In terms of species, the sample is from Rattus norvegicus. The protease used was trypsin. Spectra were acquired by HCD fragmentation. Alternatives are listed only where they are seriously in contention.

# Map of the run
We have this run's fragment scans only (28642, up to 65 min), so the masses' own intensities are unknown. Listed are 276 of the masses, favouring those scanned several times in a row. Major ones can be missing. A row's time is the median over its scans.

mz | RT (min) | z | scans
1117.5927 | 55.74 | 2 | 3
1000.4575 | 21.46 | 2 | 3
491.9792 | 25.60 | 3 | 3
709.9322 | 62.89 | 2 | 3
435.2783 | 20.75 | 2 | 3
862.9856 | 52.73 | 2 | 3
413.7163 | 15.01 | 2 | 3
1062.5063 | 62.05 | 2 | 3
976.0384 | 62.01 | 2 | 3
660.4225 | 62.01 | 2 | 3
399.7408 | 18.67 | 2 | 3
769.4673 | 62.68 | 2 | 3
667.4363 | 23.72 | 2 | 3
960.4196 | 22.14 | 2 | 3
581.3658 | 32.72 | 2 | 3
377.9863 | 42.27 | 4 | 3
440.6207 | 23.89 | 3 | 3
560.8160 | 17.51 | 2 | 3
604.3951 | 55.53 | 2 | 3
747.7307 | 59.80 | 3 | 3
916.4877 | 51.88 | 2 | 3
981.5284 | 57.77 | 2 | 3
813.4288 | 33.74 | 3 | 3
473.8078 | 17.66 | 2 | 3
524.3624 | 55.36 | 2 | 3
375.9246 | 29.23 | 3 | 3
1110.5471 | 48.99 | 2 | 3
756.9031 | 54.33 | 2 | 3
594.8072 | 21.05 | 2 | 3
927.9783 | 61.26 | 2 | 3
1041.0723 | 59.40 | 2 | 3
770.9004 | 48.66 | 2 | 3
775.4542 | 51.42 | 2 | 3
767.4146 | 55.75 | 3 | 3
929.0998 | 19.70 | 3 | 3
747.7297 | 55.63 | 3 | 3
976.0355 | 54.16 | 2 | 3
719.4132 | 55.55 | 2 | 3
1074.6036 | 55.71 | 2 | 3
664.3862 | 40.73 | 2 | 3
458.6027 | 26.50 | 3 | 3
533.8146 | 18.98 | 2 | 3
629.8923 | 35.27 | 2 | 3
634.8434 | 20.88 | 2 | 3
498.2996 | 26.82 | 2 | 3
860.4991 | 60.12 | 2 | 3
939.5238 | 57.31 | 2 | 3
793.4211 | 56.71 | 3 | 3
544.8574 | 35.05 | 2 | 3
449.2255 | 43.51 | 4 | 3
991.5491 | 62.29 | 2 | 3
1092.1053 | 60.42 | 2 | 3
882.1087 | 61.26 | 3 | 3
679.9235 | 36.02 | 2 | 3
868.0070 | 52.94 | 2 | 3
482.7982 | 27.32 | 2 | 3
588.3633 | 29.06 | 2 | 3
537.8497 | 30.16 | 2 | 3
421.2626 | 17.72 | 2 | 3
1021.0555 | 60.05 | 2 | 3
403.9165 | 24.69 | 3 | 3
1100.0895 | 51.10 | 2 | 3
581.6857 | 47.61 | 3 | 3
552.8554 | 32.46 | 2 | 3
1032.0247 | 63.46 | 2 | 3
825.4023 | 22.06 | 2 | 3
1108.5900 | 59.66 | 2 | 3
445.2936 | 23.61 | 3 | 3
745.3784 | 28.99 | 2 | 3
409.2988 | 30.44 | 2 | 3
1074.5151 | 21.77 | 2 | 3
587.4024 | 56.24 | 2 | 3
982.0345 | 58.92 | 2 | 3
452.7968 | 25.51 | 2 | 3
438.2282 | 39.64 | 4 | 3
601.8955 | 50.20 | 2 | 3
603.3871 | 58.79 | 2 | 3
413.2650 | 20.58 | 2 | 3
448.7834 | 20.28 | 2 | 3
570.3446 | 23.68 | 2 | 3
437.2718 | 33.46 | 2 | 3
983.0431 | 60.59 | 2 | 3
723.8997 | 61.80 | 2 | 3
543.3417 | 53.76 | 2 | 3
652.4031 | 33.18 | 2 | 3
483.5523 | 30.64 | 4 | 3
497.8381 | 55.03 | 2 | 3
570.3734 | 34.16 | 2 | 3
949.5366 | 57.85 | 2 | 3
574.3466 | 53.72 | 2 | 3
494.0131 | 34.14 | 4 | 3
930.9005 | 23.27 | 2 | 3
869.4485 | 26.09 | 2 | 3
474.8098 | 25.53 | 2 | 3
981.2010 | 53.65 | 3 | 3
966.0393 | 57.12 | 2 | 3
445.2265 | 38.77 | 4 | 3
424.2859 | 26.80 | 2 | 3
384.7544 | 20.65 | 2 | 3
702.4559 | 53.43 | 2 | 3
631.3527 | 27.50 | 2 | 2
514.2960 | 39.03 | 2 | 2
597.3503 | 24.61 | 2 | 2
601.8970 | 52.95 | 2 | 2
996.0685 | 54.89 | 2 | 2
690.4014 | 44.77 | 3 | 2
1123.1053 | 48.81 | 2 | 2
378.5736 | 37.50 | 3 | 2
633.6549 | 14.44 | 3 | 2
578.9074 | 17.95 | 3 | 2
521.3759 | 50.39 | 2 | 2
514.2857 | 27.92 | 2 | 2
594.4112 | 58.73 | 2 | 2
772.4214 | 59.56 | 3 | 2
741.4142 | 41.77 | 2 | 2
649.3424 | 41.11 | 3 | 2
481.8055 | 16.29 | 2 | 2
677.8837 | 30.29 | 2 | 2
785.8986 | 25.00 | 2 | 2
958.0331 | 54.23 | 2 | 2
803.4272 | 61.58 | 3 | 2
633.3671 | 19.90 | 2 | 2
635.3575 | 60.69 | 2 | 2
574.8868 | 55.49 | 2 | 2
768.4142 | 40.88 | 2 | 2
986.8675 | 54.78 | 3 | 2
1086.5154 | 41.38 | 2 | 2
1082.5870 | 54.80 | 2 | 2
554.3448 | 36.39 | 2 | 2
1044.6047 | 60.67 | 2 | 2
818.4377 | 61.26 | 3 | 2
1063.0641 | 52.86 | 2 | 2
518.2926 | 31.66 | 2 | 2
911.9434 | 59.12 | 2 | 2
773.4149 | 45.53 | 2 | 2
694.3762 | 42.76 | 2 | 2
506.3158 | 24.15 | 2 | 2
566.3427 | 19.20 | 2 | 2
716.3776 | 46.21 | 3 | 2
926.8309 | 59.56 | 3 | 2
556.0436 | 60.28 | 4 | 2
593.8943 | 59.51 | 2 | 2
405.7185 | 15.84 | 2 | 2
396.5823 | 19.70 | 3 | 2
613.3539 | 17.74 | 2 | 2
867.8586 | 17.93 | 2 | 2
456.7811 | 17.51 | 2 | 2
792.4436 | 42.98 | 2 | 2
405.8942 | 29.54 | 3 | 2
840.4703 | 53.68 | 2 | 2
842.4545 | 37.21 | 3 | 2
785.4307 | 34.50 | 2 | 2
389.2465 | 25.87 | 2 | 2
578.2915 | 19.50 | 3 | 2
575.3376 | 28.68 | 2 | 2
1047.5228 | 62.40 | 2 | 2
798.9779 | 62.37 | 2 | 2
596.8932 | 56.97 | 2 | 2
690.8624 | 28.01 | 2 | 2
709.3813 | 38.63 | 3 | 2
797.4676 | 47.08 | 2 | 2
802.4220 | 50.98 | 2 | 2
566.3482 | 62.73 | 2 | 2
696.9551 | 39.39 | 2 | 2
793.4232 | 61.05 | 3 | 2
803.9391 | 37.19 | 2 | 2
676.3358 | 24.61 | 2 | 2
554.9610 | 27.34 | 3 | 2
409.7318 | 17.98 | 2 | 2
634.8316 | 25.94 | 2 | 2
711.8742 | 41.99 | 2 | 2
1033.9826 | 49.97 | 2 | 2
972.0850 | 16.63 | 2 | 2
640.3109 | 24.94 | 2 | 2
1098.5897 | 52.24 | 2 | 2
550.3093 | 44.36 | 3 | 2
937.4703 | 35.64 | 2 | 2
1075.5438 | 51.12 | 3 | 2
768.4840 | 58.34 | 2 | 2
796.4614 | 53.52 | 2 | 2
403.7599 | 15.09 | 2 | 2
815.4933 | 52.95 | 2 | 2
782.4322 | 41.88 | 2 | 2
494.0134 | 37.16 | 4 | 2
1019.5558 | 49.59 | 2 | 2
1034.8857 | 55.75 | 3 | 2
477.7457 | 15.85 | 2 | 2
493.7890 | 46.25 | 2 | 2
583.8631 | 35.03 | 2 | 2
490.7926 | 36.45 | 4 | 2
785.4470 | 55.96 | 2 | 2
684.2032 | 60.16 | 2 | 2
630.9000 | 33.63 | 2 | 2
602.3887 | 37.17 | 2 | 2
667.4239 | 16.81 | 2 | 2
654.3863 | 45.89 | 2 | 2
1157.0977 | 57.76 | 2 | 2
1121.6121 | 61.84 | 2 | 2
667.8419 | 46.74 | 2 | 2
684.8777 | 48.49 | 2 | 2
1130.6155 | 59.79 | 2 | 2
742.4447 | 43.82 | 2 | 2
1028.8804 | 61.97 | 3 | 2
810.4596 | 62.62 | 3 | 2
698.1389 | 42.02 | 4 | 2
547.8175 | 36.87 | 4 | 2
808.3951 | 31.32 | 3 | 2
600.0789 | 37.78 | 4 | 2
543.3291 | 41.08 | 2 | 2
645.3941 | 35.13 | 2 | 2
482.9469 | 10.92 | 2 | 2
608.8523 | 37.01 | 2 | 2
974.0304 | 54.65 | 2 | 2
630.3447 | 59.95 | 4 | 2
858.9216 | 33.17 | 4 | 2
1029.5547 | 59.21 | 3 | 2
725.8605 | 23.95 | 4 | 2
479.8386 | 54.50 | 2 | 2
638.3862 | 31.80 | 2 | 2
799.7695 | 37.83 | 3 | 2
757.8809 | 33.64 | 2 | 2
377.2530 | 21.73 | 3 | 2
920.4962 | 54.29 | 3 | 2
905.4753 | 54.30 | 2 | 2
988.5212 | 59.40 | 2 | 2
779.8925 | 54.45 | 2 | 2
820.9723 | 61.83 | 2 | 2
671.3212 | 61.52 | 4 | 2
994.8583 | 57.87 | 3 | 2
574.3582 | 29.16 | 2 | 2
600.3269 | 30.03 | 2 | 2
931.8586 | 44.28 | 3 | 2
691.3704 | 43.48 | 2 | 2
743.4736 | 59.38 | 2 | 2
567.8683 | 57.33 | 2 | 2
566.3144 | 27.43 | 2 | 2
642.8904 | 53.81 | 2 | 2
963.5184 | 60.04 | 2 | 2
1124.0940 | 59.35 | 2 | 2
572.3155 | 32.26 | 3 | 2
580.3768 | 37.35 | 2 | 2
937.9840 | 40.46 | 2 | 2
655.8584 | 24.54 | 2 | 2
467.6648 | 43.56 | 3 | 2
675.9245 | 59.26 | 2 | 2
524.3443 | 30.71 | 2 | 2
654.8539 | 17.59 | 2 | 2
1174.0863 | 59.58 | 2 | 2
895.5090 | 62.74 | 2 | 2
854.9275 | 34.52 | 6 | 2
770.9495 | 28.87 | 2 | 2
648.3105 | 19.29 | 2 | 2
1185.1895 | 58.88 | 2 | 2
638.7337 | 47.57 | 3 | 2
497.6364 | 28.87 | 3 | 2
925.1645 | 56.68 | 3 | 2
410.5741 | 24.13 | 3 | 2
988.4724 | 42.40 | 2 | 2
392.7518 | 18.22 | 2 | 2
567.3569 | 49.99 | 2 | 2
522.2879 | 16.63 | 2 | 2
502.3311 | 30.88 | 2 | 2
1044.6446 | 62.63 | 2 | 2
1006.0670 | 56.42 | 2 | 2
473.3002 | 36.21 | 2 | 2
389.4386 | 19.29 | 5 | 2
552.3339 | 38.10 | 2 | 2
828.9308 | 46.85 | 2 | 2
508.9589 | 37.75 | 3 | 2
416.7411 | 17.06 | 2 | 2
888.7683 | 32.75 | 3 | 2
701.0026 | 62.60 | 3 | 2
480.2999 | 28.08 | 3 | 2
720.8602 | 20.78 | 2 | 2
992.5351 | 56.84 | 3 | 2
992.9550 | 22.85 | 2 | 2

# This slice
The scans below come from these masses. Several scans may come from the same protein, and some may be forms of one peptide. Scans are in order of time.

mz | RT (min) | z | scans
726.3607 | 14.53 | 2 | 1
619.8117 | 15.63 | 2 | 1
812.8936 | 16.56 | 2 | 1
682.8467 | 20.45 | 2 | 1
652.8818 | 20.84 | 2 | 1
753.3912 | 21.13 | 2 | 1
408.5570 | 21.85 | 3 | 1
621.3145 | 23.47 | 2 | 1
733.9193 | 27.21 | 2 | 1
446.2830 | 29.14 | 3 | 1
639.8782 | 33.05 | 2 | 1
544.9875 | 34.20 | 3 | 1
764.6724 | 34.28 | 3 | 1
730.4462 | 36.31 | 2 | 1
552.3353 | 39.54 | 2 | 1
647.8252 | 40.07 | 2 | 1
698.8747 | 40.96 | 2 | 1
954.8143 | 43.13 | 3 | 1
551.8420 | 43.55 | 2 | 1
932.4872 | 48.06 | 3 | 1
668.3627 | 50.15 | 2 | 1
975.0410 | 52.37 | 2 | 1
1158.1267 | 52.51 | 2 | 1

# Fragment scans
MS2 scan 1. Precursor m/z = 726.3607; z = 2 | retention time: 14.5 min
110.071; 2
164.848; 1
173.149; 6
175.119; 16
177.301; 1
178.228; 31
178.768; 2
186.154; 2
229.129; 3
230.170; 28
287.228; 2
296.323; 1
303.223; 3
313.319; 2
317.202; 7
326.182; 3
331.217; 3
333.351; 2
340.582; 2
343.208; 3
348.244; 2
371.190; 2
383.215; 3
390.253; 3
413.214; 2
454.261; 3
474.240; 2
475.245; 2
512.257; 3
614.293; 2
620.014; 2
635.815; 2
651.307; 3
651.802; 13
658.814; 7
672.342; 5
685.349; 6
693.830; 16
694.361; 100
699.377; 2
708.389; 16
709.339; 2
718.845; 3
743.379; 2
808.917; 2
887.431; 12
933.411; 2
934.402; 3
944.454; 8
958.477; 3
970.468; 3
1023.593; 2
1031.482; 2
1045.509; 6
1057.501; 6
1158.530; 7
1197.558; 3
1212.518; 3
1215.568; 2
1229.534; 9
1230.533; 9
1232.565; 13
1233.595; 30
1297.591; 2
Peptide matches:
#1 [+229.1629]-TSM[+15.9949]GSNQASPAR: 90%
Source protein: Protein Niban 1 (Niban1, Q9ESN0)
Peak identities: 175.119 = y1, 343.208 = y3, 743.379 = y7, 887.431 = y9, 331.217 = b1, 709.339 = b5, 229.129 = y2-NH3, 326.182 = y3-NH3, 413.214 = y4-NH3, 970.468 = y10-CH4SO, 1057.501 = y11-CH4SO, 958.477 = b8-CH4SO, 1045.509 = b9-CH4SO, 303.223 = a1, 390.253 = a2, 694.361 = parent-CH4SO^2, 230.170 = cleaved tag

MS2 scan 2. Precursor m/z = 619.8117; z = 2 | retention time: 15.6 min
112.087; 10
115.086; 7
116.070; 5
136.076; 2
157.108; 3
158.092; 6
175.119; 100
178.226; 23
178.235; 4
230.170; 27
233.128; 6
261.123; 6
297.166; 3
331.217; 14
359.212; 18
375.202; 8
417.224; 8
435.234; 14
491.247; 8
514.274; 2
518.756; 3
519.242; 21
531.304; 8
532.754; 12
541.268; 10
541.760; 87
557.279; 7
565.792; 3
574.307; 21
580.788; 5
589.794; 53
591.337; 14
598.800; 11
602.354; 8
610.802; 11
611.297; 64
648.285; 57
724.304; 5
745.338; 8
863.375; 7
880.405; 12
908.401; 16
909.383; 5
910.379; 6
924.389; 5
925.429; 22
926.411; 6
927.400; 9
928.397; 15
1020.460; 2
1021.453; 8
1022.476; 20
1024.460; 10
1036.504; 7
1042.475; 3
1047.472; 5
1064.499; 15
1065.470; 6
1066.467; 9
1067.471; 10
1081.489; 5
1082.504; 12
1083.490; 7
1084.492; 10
Peptide matches:
#1 [+229.1629]-EC[+57.0215]EPYRR: 98%
Source protein: Cell cycle control protein 50A (Tmem30a, Q6AY41)
Peak identities: 175.119 = y1, 331.217 = y2, 591.337 = y4, 880.405 = y6, 359.212 = b1, 519.242 = b2, 648.285 = b3, 745.338 = b4, 908.401 = b5, 1064.499 = b6, 532.754 = b6^2, 157.108 = y1-H2O, 158.092 = y1-NH3, 574.307 = y4-NH3, 863.375 = y6-NH3, 1047.472 = b6-NH3, 491.247 = a2, 1036.504 = a6, 610.802 = parent-H2O^2, 611.297 = parent-NH3^2, 233.128 = internal PY-CO, 261.123 = internal PY, 417.224 = internal PYR, 112.087 = R-NH3 immonium, 136.076 = Y immonium, 230.170 = cleaved tag

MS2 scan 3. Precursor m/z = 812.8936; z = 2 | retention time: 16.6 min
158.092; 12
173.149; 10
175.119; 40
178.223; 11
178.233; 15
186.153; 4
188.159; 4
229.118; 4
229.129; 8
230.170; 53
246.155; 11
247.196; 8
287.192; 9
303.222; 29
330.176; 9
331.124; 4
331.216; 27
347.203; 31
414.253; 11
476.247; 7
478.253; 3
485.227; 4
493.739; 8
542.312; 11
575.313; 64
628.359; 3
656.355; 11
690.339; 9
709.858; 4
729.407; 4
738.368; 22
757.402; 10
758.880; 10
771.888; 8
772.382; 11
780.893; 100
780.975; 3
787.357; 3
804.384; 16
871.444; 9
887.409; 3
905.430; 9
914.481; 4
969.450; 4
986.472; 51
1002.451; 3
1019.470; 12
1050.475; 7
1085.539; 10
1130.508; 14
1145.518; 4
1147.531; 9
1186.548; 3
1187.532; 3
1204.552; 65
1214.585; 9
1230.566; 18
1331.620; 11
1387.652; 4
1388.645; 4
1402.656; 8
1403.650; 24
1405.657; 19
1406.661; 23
Peptide matches:
#1 [+229.1629]-TM[+15.9949]QNTNDVETAR: 99%
Source protein: Catenin beta-1 (Ctnnb1, Q9WU82)
Peak identities: 175.119 = y1, 246.155 = y2, 347.203 = y3, 476.247 = y4, 575.313 = y5, 690.339 = y6, 804.384 = y7, 905.430 = y8, 1019.470 = y9, 1147.531 = y10, 331.216 = b1, 478.253 = b2, 1050.475 = b7, 158.092 = y1-NH3, 229.129 = y2-NH3, 330.176 = y3-NH3, 787.357 = y7-NH3, 1002.451 = y9-NH3, 1130.508 = y10-NH3, 1230.566 = y11-CH4SO, 414.253 = b2-CH4SO, 542.312 = b3-CH4SO, 656.355 = b4-CH4SO, 757.402 = b5-CH4SO, 871.444 = b6-CH4SO, 986.472 = b7-CH4SO, 1085.539 = b8-CH4SO, 1214.585 = b9-CH4SO, 303.222 = a1, 780.893 = parent-CH4SO^2, 331.124 = internal TND, 230.170 = cleaved tag

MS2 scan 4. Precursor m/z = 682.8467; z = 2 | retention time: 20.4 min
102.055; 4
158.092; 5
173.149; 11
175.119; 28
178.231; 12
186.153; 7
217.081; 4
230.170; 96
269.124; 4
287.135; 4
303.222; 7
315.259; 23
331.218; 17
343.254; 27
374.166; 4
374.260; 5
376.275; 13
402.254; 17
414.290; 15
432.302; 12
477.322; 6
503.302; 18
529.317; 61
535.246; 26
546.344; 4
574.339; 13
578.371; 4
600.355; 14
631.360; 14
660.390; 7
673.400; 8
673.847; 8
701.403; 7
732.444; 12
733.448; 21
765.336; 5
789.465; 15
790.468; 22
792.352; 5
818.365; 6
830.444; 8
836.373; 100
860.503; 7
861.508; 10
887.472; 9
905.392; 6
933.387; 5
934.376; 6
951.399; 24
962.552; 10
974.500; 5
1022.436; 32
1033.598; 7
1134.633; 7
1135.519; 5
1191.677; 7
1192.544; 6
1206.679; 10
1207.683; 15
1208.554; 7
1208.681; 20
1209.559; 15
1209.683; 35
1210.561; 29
Peptide matches:
#1 [+229.1629]-IAN[+0.9840]ATEGSSER: 99%
Source protein: a variant or close relative of Poly(rC) binding protein 1 (Pcbp1, A0A8I6AH91)
Peak identities: 175.119 = y1, 535.246 = y5, 765.336 = y7, 836.373 = y8, 951.399 = y9, 1022.436 = y10, 343.254 = b1, 414.290 = b2, 529.317 = b3, 600.355 = b4, 701.403 = b5, 830.444 = b6, 887.472 = b7, 974.500 = b8, 158.092 = y1-NH3, 287.135 = y2-NH3, 374.166 = y3-NH3, 818.365 = y8-H2O, 933.387 = y9-H2O, 934.376 = y9-NH3, 315.259 = a1, 217.081 = internal SE, 102.055 = E immonium, 230.170 = cleaved tag

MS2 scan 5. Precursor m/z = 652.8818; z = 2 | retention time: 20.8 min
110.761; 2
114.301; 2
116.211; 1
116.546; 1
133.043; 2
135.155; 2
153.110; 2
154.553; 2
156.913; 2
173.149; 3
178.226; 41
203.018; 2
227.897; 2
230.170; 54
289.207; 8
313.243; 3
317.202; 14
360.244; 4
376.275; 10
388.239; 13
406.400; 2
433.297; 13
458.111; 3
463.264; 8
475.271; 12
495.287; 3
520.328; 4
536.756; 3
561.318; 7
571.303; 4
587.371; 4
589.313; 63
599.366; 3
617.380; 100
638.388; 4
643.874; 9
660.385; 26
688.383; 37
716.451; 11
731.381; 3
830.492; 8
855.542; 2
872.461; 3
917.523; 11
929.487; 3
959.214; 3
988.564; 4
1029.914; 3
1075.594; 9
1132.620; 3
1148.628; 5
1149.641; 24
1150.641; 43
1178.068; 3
Peptide matches:
#1 [+229.1629]-SASNVPSGK[+229.1629]: 99%
Source protein: Rcor3 protein (Rcor3, B5DFE7)
Peak identities: 376.275 = y1, 433.297 = y2, 520.328 = y3, 617.380 = y4, 716.451 = y5, 830.492 = y6, 917.523 = y7, 988.564 = y8, 317.202 = b1, 388.239 = b2, 475.271 = b3, 589.313 = b4, 688.383 = b5, 872.461 = b7, 929.487 = b8, 599.366 = y4-H2O, 571.303 = b4-H2O, 289.207 = a1, 360.244 = a2, 561.318 = a4, 660.385 = a5, 643.874 = parent-H2O^2, 230.170 = cleaved tag

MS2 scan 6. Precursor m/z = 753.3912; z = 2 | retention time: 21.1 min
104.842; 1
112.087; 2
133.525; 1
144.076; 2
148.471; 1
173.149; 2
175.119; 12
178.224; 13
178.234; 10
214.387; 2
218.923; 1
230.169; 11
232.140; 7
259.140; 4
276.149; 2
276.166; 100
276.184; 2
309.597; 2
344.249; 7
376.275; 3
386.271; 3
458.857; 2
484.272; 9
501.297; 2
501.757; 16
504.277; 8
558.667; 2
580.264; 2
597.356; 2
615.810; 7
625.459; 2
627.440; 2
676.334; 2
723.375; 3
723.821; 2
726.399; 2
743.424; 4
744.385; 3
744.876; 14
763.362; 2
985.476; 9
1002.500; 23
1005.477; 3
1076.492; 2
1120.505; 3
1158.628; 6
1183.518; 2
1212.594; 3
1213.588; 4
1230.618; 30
Peptide matches:
#1 [+229.1629]-RDLEGSDIDTR: 99%
Source protein: Exportin-2 (Cse1l, A0ABK0L107)
Peak identities: 175.119 = y1, 276.166 = y2, 504.277 = y4, 763.362 = y7, 1005.477 = y9, 1120.505 = y10, 386.271 = b1, 501.297 = b2, 743.424 = b4, 1002.500 = b7, 501.757 = b7^2, 1230.618 = b9, 615.810 = b9^2, 259.140 = y2-NH3, 484.272 = b2-NH3, 597.356 = b3-NH3, 726.399 = b4-NH3, 985.476 = b7-NH3, 1212.594 = b9-H2O, 1213.588 = b9-NH3, 744.385 = parent-H2O^2, 744.876 = parent-NH3^2, 112.087 = R-NH3 immonium, 230.169 = cleaved tag

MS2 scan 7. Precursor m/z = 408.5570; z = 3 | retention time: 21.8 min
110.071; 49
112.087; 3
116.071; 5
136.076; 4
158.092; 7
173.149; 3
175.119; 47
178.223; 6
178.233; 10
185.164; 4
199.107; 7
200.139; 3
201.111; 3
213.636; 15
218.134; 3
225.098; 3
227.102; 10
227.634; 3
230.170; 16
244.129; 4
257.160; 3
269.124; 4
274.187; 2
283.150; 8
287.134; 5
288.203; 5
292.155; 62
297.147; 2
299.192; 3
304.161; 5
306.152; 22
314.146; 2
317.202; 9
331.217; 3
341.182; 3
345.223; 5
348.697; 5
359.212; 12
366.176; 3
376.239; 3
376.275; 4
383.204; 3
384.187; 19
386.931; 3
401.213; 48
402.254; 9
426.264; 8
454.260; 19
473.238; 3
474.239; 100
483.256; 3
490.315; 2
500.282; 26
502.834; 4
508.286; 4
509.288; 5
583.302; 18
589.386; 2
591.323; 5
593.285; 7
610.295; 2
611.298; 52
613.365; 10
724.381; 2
Peptide matches:
#1 [+229.1629]-EDHLVPER: 99%
Source protein: Inter-alpha-trypsin inhibitor heavy chain H3 (Itih3, Q63416)
Peak identities: 175.119 = y1, 304.161 = y2, 401.213 = y3, 201.111 = y3^2, 500.282 = y4, 613.365 = y5, 359.212 = b1, 474.239 = b2, 611.298 = b3, 306.152 = b3^2, 724.381 = b4, 158.092 = y1-NH3, 287.134 = y2-NH3, 383.204 = y3-H2O, 384.187 = y3-NH3, 483.256 = y4-NH3, 593.285 = b3-H2O, 297.147 = b3-H2O^2, 331.217 = a1, 583.302 = a3, 199.107 = internal PE-CO, 227.102 = internal PE, 366.176 = internal DHL, 110.071 = H immonium, 112.087 = R-NH3 immonium, 230.170 = cleaved tag

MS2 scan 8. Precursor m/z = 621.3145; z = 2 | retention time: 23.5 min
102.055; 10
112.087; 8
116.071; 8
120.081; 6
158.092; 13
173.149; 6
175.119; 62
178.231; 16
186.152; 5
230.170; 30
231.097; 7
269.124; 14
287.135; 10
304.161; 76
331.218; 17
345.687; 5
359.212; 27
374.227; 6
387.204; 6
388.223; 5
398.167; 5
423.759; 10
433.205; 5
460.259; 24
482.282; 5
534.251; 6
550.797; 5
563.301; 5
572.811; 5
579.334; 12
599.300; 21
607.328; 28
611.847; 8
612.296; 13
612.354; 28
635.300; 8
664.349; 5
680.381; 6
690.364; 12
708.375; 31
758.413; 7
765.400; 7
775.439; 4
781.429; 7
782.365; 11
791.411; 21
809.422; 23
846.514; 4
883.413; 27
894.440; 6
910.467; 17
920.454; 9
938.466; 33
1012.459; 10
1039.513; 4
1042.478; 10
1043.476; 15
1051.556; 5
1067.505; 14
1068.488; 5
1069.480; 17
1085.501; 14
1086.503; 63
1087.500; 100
Peptide matches:
#1 [+229.1629]-ETFTTEER: 99%
Source protein: 2-oxoadipate dehydrogenase complex component E1 (Dhtkd1, Q4KLP0)
Peak identities: 175.119 = y1, 304.161 = y2, 433.205 = y3, 534.251 = y4, 635.300 = y5, 782.365 = y6, 883.413 = y7, 359.212 = b1, 460.259 = b2, 607.328 = b3, 708.375 = b4, 809.422 = b5, 938.466 = b6, 1067.505 = b7, 158.092 = y1-NH3, 287.135 = y2-NH3, 690.364 = b4-H2O, 791.411 = b5-H2O, 920.454 = b6-H2O, 331.218 = a1, 579.334 = a3, 680.381 = a4, 781.429 = a5, 910.467 = a6, 1039.513 = a7, 231.097 = internal TE, 102.055 = E immonium, 112.087 = R-NH3 immonium, 120.081 = F immonium, 230.170 = cleaved tag

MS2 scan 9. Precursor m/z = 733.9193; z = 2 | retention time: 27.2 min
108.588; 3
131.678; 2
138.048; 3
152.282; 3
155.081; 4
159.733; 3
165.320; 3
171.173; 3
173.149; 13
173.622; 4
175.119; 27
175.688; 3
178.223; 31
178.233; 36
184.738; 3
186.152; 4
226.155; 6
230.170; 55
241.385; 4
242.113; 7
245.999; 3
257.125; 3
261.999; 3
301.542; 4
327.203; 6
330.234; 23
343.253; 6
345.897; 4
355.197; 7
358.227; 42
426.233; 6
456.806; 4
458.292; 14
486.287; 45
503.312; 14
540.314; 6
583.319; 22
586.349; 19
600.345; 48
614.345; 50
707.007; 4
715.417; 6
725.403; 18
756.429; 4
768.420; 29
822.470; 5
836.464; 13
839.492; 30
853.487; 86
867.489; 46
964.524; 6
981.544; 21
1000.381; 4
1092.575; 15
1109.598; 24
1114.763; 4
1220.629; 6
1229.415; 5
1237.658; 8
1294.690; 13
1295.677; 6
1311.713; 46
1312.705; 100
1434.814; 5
Peptide matches:
#1 [+229.1629]-QQQPGVPGSLAR: 99%
Source protein: Protein Niban 1 (Niban1, Q9ESN0)
Peak identities: 175.119 = y1, 600.345 = y6, 756.429 = y8, 853.487 = y9, 981.544 = y10, 1109.598 = y11, 358.227 = b1, 486.287 = b2, 614.345 = b3, 768.420 = b5, 867.489 = b6, 583.319 = y6-NH3, 836.464 = y9-NH3, 1092.575 = y11-NH3, 330.234 = a1, 458.292 = a2, 586.349 = a3, 839.492 = a6, 725.403 = parent-NH3^2, 155.081 = internal PG, 242.113 = internal PGS, 257.125 = internal QQ, 355.197 = internal PGSL, 426.233 = internal PGSLA, 230.170 = cleaved tag

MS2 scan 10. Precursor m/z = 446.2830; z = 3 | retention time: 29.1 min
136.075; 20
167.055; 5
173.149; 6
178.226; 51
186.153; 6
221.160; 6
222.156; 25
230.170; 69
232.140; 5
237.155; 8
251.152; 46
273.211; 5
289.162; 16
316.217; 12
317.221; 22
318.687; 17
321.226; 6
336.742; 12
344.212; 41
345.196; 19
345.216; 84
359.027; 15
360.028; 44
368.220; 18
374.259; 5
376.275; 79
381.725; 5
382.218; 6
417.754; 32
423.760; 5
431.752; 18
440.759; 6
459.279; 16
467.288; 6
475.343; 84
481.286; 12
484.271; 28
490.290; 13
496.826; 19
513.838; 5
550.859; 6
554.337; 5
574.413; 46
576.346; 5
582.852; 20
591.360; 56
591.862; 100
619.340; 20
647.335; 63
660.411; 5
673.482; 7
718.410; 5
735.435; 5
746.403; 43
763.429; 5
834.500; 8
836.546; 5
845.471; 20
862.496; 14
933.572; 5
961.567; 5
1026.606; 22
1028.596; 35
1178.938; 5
Peptide matches:
#1 [+229.1629]-DRYVVVK[+229.1629]: 99%
Source protein: Protein Niban 1 (Niban1, Q9ESN0)
Peak identities: 376.275 = y1, 475.343 = y2, 574.413 = y3, 673.482 = y4, 836.546 = y5, 496.826 = y6^2, 345.196 = b1, 251.152 = b2^2, 763.429 = b4, 382.218 = b4^2, 862.496 = b5, 431.752 = b5^2, 961.567 = b6, 481.286 = b6^2, 484.271 = b2-NH3, 647.335 = b3-NH3, 746.403 = b4-NH3, 845.471 = b5-NH3, 735.435 = a4, 834.500 = a5, 933.572 = a6, 136.075 = Y immonium, 230.170 = cleaved tag

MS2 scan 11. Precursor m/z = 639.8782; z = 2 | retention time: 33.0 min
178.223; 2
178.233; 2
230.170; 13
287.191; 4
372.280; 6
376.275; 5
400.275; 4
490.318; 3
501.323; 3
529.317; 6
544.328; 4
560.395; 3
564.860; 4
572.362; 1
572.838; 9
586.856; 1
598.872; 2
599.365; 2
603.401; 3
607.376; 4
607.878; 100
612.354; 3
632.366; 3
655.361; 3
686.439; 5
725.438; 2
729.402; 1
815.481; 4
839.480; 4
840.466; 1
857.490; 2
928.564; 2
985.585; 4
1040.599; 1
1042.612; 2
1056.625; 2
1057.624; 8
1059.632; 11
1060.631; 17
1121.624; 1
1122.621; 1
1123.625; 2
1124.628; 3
Peptide matches:
#1 [+229.1629]-GIEM[+15.9949]LNK[+229.1629]: 90%
Source protein: Inter-alpha-trypsin inhibitor heavy chain H3 (Itih3, Q63416)
Peak identities: 376.275 = y1, 490.318 = y2, 603.401 = y3, 287.191 = b1, 400.275 = b2, 529.317 = b3, 686.439 = y4-CH4SO, 815.481 = y5-CH4SO, 928.564 = y6-CH4SO, 612.354 = b4-CH4SO, 725.438 = b5-CH4SO, 839.480 = b6-CH4SO, 372.280 = a2, 501.323 = a3, 607.878 = parent-CH4SO^2, 230.170 = cleaved tag

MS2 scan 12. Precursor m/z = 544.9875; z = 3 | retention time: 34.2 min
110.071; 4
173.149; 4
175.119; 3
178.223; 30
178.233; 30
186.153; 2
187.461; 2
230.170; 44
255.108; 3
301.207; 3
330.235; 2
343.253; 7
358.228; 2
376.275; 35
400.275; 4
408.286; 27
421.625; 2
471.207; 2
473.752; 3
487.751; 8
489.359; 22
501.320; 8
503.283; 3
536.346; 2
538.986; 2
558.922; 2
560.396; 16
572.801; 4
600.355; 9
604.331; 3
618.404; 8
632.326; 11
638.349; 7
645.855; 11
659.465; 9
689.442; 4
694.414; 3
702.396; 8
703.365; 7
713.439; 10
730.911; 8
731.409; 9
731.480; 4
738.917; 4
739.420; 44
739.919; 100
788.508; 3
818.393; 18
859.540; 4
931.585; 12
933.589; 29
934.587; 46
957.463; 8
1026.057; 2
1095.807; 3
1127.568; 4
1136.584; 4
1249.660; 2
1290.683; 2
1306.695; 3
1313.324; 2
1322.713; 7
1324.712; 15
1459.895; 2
Peptide matches:
#1 [+229.1629]-IC[+57.0215]EADRVAIK[+229.1629]: 99%
Source protein: Exportin-2 (Cse1l, A0ABK0L107)
Peak identities: 376.275 = y1, 489.359 = y2, 560.396 = y3, 659.465 = y4, 330.235 = y4^2, 408.286 = y5^2, 501.320 = y7^2, 645.855 = y9^2, 343.253 = b1, 503.283 = b2, 632.326 = b3, 703.365 = b4, 818.393 = b5, 487.751 = b6^2, 572.801 = b8^2, 957.463 = b6-NH3, 1127.568 = b8-NH3, 604.331 = a3, 538.986 = parent-H2O^3, 230.170 = cleaved tag

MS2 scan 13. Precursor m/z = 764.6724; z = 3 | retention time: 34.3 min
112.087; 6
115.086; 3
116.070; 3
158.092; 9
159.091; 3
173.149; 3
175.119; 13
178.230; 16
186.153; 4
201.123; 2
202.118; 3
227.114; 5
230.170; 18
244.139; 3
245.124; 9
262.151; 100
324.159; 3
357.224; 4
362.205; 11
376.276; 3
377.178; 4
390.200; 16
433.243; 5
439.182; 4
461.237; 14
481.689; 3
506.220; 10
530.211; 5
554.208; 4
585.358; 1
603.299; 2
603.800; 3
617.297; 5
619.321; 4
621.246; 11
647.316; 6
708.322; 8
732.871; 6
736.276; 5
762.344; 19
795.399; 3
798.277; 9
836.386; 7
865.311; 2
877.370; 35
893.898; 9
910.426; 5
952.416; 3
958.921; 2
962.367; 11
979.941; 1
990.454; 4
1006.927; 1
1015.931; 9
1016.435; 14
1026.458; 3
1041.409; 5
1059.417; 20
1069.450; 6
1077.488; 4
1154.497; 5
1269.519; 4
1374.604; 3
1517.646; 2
Peptide matches:
#1 [+229.1629]-C[+57.0215]AWDDLSRPPEDDEDSR: 99%
Source protein: Suppressor of fused homolog (Sufu, A0A8I6A606)
Peak identities: 175.119 = y1, 262.151 = y2, 377.178 = y3, 506.220 = y4, 621.246 = y5, 736.276 = y6, 865.311 = y7, 962.367 = y8, 481.689 = y8^2, 1059.417 = y9, 530.211 = y9^2, 708.322 = y12^2, 390.200 = b1, 461.237 = b2, 647.316 = b3, 762.344 = b4, 877.370 = b5, 990.454 = b6, 1077.488 = b7, 617.297 = b8^2, 836.386 = b12^2, 893.898 = b13^2, 1015.931 = b15^2, 158.092 = y1-NH3, 244.139 = y2-H2O, 245.124 = y2-NH3, 1041.409 = y9-H2O, 1006.927 = b15-H2O^2, 362.205 = a1, 433.243 = a2, 619.321 = a3, 201.123 = internal LS, 357.224 = internal LSR, 439.182 = internal PPED, 554.208 = internal PPEDD, 112.087 = R-NH3 immonium, 159.091 = W immonium, 230.170 = cleaved tag, 1016.435 = b15^2 isotope

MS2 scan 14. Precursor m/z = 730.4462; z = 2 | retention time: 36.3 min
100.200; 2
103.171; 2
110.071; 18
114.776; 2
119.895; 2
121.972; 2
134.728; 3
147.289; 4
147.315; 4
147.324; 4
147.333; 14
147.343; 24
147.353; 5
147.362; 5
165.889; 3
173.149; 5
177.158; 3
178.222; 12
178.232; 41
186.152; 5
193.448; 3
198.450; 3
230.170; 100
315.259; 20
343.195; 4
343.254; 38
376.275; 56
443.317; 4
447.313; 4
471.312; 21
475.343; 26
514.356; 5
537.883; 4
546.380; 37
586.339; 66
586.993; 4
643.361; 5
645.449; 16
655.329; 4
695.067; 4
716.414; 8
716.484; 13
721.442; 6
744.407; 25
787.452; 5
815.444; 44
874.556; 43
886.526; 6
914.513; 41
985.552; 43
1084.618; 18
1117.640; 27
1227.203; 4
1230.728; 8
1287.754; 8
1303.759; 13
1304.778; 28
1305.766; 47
Peptide matches:
#1 [+229.1629]-LQDGTAVAVK[+229.1629]: 99%
Source protein: AarF domain containing kinase 5 (Adck5, G3V9I7)
Peak identities: 376.275 = y1, 475.343 = y2, 546.380 = y3, 645.449 = y4, 716.484 = y5, 874.556 = y7, 1117.640 = y9, 343.254 = b1, 471.312 = b2, 586.339 = b3, 643.361 = b4, 744.407 = b5, 815.444 = b6, 914.513 = b7, 985.552 = b8, 1084.618 = b9, 315.259 = a1, 443.317 = a2, 716.414 = a5, 787.452 = a6, 721.442 = parent-H2O^2, 343.195 = internal TAVA, 230.170 = cleaved tag

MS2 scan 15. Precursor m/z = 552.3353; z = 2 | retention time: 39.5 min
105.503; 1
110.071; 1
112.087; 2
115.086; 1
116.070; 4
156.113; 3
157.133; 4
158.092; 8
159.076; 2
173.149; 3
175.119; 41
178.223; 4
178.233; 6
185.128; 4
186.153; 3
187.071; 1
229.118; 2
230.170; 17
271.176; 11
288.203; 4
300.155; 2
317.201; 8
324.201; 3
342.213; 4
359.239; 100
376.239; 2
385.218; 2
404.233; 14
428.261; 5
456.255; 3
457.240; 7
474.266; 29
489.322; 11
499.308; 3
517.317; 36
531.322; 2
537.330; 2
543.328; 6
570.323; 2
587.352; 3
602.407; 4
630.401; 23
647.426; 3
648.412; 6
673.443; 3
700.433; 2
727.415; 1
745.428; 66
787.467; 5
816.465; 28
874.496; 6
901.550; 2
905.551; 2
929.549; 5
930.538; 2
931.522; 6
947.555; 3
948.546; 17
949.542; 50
Peptide matches:
#1 [+229.1629]-SSLIN[+0.9840]ALR: 99%
Source protein: Interferon-inducible GTPase 5 (Irgc, Q6AYF9)
Peak identities: 175.119 = y1, 288.203 = y2, 359.239 = y3, 474.266 = y4, 587.352 = y5, 700.433 = y6, 787.467 = y7, 317.201 = b1, 404.233 = b2, 517.317 = b3, 630.401 = b4, 745.428 = b5, 816.465 = b6, 929.549 = b7, 158.092 = y1-NH3, 271.176 = y2-NH3, 342.213 = y3-NH3, 456.255 = y4-H2O, 457.240 = y4-NH3, 570.323 = y5-NH3, 499.308 = b3-H2O, 727.415 = b5-H2O, 376.239 = a2, 489.322 = a3, 602.407 = a4, 901.550 = a7, 543.328 = parent-H2O^2, 157.133 = internal AL-CO, 159.076 = internal N[+0.9840]A-CO, 185.128 = internal AL, 187.071 = internal N[+0.9840]A, 229.118 = internal IN[+0.9840], 300.155 = internal IN[+0.9840]A, 112.087 = R-NH3 immonium, 230.170 = cleaved tag

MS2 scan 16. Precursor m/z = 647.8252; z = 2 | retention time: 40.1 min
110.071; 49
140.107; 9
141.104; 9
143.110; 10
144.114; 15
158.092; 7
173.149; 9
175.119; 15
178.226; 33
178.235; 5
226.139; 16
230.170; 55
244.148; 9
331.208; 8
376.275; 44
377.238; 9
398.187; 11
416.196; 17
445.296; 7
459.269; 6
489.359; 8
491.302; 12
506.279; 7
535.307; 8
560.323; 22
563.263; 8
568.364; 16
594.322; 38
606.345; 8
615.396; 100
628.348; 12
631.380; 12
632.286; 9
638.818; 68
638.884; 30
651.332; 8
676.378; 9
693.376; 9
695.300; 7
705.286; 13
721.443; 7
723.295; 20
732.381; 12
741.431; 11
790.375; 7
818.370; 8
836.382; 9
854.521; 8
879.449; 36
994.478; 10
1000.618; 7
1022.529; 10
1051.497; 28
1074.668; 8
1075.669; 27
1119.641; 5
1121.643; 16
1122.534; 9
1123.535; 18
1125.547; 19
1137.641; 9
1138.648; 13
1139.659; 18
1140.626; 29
Peptide matches:
#1 [+229.1629]-TQDM[+15.9949]GWGVR: 90%
Source protein: Euchromatic histone lysine methyltransferase 1 (Ehmt1, A0A8I6AB09)
Peak identities: 175.119 = y1, 331.208 = y3, 836.382 = y7, 459.269 = b2, 158.092 = y1-NH3, 818.370 = y7-H2O, 638.818 = parent-H2O^2, 230.170 = cleaved tag

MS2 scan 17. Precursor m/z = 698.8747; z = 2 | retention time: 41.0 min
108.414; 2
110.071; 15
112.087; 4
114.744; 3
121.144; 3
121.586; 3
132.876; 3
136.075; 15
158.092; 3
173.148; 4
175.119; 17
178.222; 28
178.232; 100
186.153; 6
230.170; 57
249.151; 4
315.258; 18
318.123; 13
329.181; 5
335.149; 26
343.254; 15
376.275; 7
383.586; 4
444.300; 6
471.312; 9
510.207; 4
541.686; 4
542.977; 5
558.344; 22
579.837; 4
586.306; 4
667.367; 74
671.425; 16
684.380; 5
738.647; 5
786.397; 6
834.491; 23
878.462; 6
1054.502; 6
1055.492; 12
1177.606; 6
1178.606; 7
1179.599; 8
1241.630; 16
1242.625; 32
Peptide matches:
#1 [+229.1629]-ITNLYVEC[+57.0215]R: 99%
Source protein: Nuclear transcription factor, X-box binding-like 1 (Nfxl1, F1LNF3)
Peak identities: 175.119 = y1, 335.149 = y2, 1054.502 = y8, 343.254 = b1, 444.300 = b2, 558.344 = b3, 671.425 = b4, 834.491 = b5, 158.092 = y1-NH3, 318.123 = y2-NH3, 315.258 = a1, 329.181 = internal TNL, 112.087 = R-NH3 immonium, 136.075 = Y immonium, 230.170 = cleaved tag

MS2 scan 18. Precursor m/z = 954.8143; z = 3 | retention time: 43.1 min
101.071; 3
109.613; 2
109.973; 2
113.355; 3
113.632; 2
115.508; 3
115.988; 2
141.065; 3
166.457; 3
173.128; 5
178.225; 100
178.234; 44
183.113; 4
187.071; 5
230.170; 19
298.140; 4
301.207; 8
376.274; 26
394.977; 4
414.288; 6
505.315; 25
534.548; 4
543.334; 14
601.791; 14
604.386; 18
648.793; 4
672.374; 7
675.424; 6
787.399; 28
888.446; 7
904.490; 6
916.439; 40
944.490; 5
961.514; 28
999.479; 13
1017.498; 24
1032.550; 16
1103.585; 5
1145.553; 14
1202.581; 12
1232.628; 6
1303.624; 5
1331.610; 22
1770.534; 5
Peptide matches:
#1 [+229.1629]-ALEEDETQGEVSLEAAGDNAVEK[+229.1629]: 99%
Source protein: Interferon-inducible GTPase 5 (Irgc, Q6AYF9)
Peak identities: 376.274 = y1, 505.315 = y2, 604.386 = y3, 675.424 = y4, 904.490 = y6, 961.514 = y7, 1032.550 = y8, 1103.585 = y9, 1232.628 = y10, 301.207 = b1, 414.288 = b2, 543.334 = b3, 672.374 = b4, 787.399 = b5, 916.439 = b6, 1017.498 = b7, 1145.553 = b8, 1202.581 = b9, 1331.610 = b10, 944.490 = y7-NH3, 999.479 = b7-H2O, 888.446 = a6, 1303.624 = a10, 187.071 = internal GE, 101.071 = Q immonium, 230.170 = cleaved tag

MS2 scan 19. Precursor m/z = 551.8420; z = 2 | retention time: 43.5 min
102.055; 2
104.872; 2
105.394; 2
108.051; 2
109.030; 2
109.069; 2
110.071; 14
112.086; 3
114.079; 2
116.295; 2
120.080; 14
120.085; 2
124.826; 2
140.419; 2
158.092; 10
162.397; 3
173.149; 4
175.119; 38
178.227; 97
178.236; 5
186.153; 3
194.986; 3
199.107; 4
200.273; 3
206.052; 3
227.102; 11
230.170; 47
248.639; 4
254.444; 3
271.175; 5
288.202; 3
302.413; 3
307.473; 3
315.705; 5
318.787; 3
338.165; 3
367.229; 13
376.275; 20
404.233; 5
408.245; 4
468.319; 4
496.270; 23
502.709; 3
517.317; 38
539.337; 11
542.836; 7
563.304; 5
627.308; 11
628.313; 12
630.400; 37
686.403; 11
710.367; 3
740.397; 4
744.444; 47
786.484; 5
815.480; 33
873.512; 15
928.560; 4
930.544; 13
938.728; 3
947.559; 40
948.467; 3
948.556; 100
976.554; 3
Compared with scan 15, the neutral mass is about 0.99 Da lighter. The peaks in common include that scan's b2, b3, b4, y1 and y2. Shifted by that mass: scan 15's b5 to 744.444, b6 to 815.480, b7 to 928.560, y7 to 786.484.
Peptide matches:
#1 [+229.1629]-SSLINALR: 99%
Source protein: Interferon-inducible GTPase 5 (Irgc, Q6AYF9)
Peak identities: 175.119 = y1, 288.202 = y2, 786.484 = y7, 404.233 = b2, 517.317 = b3, 630.400 = b4, 744.444 = b5, 815.480 = b6, 928.560 = b7, 158.092 = y1-NH3, 271.175 = y2-NH3, 542.836 = parent-H2O^2, 112.086 = R-NH3 immonium, 230.170 = cleaved tag

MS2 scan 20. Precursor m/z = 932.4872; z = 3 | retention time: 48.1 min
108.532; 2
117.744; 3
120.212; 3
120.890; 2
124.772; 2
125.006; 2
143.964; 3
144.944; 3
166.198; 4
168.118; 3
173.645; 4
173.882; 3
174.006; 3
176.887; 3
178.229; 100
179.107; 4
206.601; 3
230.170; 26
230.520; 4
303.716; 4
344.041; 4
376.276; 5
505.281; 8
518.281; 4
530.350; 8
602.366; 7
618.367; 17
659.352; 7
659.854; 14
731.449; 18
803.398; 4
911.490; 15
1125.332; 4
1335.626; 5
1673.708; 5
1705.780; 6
Peptide matches:
#1 [+229.1629]-STSILVM[+15.9949]LTDGDANTGESRPEK[+229.1629]: 90%
Source protein: Inter-alpha-trypsin inhibitor heavy chain H3 (Itih3, Q63416)
Peak identities: 376.276 = y1, 602.366 = y3, 659.352 = y10^2, 505.281 = b3, 618.367 = b4, 731.449 = b5, 230.170 = cleaved tag

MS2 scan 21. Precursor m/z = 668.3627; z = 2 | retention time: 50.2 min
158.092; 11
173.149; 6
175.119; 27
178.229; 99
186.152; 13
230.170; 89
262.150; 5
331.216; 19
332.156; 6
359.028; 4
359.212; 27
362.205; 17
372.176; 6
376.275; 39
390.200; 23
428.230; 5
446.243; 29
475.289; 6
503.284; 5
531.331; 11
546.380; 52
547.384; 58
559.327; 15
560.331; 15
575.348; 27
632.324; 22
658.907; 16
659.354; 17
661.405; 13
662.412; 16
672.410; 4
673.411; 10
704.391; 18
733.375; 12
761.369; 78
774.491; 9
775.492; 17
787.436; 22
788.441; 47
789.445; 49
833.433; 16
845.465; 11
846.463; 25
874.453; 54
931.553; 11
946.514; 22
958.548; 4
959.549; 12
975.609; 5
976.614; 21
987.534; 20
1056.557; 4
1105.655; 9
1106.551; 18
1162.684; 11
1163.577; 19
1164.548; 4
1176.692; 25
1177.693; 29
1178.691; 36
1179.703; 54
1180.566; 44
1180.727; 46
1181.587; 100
Peptide matches:
#1 [+229.1629]-C[+57.0215]LEELLSSR: 99%
Source protein: Mitochondrial intermediate peptidase (Mipep, Q01992)
Peak identities: 175.119 = y1, 262.150 = y2, 575.348 = y5, 704.391 = y6, 833.433 = y7, 946.514 = y8, 390.200 = b1, 503.284 = b2, 632.324 = b3, 761.369 = b4, 874.453 = b5, 987.534 = b6, 158.092 = y1-NH3, 332.156 = y3-NH3, 1056.557 = b7-H2O, 362.205 = a1, 475.289 = a2, 733.375 = a4, 659.354 = parent-H2O^2, 372.176 = internal LEE, 230.170 = cleaved tag

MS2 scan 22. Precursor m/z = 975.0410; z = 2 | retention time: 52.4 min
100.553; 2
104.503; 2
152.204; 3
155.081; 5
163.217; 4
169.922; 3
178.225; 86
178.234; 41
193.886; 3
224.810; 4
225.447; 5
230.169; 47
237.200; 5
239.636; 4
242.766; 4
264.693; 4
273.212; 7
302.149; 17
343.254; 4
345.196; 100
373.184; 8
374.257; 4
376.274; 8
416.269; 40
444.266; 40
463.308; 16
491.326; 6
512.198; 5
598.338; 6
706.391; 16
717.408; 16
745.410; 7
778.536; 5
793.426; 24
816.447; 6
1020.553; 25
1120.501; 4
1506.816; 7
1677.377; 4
Peptide matches:
#1 [+229.1629]-DVPGFAIGGLSGGESK[+229.1629]: 99%
Source protein: Queuine tRNA-ribosyltransferase catalytic subunit 1 (Qtrt1, Q4QR99)
Peak identities: 376.274 = y1, 463.308 = y2, 706.391 = y5, 793.426 = y6, 1020.553 = y9, 345.196 = b1, 444.266 = b2, 598.338 = b4, 745.410 = b5, 816.447 = b6, 416.269 = a2, 717.408 = a5, 155.081 = internal PG, 302.149 = internal PGF, 373.184 = internal PGFA, 230.169 = cleaved tag

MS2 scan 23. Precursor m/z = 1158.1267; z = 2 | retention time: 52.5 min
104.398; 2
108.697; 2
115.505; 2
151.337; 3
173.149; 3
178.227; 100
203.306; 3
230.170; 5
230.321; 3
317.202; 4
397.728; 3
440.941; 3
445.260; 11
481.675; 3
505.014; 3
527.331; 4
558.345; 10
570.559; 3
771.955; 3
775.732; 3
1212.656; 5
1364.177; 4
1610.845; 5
Peptide matches:
#1 [+229.1629]-SQLFPATEPLSTSAEAPLAR: 90%
Source protein: Codanin 1 (Cdan1, A0ABK0LK58)
Peak identities: 527.331 = y5, 1212.656 = y12, 1610.845 = y16, 317.202 = b1, 445.260 = b2, 558.345 = b3, 230.170 = cleaved tag

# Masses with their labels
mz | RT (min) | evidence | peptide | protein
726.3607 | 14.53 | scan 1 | [+229.1629]-TSM[+15.9949]GSNQASPAR | Niban1
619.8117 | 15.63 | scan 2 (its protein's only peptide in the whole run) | [+229.1629]-EC[+57.0215]EPYRR | Tmem30a (rests on one peptide)
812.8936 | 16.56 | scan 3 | [+229.1629]-TM[+15.9949]QNTNDVETAR | Ctnnb1
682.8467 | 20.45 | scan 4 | [+229.1629]-IAN[+0.9840]ATEGSSER | a variant or close relative of Pcbp1
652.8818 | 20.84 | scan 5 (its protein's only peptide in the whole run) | [+229.1629]-SASNVPSGK[+229.1629] | Rcor3 (rests on one peptide)
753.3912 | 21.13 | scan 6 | [+229.1629]-RDLEGSDIDTR | Cse1l
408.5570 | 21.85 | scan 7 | [+229.1629]-EDHLVPER | Itih3
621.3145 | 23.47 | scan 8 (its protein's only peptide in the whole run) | [+229.1629]-ETFTTEER | Dhtkd1 (rests on one peptide)
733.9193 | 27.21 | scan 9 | [+229.1629]-QQQPGVPGSLAR | Niban1
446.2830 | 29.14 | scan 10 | [+229.1629]-DRYVVVK[+229.1629] | Niban1
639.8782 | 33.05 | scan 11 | [+229.1629]-GIEM[+15.9949]LNK[+229.1629] | Itih3
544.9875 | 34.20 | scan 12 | [+229.1629]-IC[+57.0215]EADRVAIK[+229.1629] | Cse1l
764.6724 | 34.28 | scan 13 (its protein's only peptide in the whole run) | [+229.1629]-C[+57.0215]AWDDLSRPPEDDEDSR | Sufu (rests on one peptide)
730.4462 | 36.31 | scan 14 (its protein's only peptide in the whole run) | [+229.1629]-LQDGTAVAVK[+229.1629] | Adck5 (rests on one peptide)
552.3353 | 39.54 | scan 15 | [+229.1629]-SSLIN[+0.9840]ALR | Irgc
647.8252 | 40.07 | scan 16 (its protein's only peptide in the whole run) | [+229.1629]-TQDM[+15.9949]GWGVR | Ehmt1 (rests on one peptide)
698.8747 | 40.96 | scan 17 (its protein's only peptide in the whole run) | [+229.1629]-ITNLYVEC[+57.0215]R | Nfxl1 (rests on one peptide)
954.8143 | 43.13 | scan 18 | [+229.1629]-ALEEDETQGEVSLEAAGDNAVEK[+229.1629] | Irgc
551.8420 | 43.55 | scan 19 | [+229.1629]-SSLINALR | Irgc
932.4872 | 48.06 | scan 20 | [+229.1629]-STSILVM[+15.9949]LTDGDANTGESRPEK[+229.1629] | Itih3
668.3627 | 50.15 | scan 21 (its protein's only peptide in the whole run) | [+229.1629]-C[+57.0215]LEELLSSR | Mipep (rests on one peptide)
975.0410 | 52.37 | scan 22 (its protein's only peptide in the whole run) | [+229.1629]-DVPGFAIGGLSGGESK[+229.1629] | Qtrt1 (rests on one peptide)
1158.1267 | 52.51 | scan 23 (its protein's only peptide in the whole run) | [+229.1629]-SQLFPATEPLSTSAEAPLAR | Cdan1 (rests on one peptide)

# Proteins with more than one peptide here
- Scans 1, 9 and 10: 3 peptides of Protein Niban 1 (Niban1, Q9ESN0). These scans cover residues 88-94, 587-598 and 625-636 of its 937 residues.
- Scans 6 and 12: 2 peptides of Exportin-2 (Cse1l, A0ABK0L107). These scans cover residues 84-93 and 372-382 of its 978 residues.
- Scans 7, 11 and 20: 3 peptides of Inter-alpha-trypsin inhibitor heavy chain H3 (Itih3, Q63416). These scans cover residues 369-375 and 378-407 of its 887 residues.
- Scans 15, 18 and 19: 2 peptides of Interferon-inducible GTPase 5 (Irgc, Q6AYF9). These scans cover residues 67-74 and 402-424 of its 463 residues.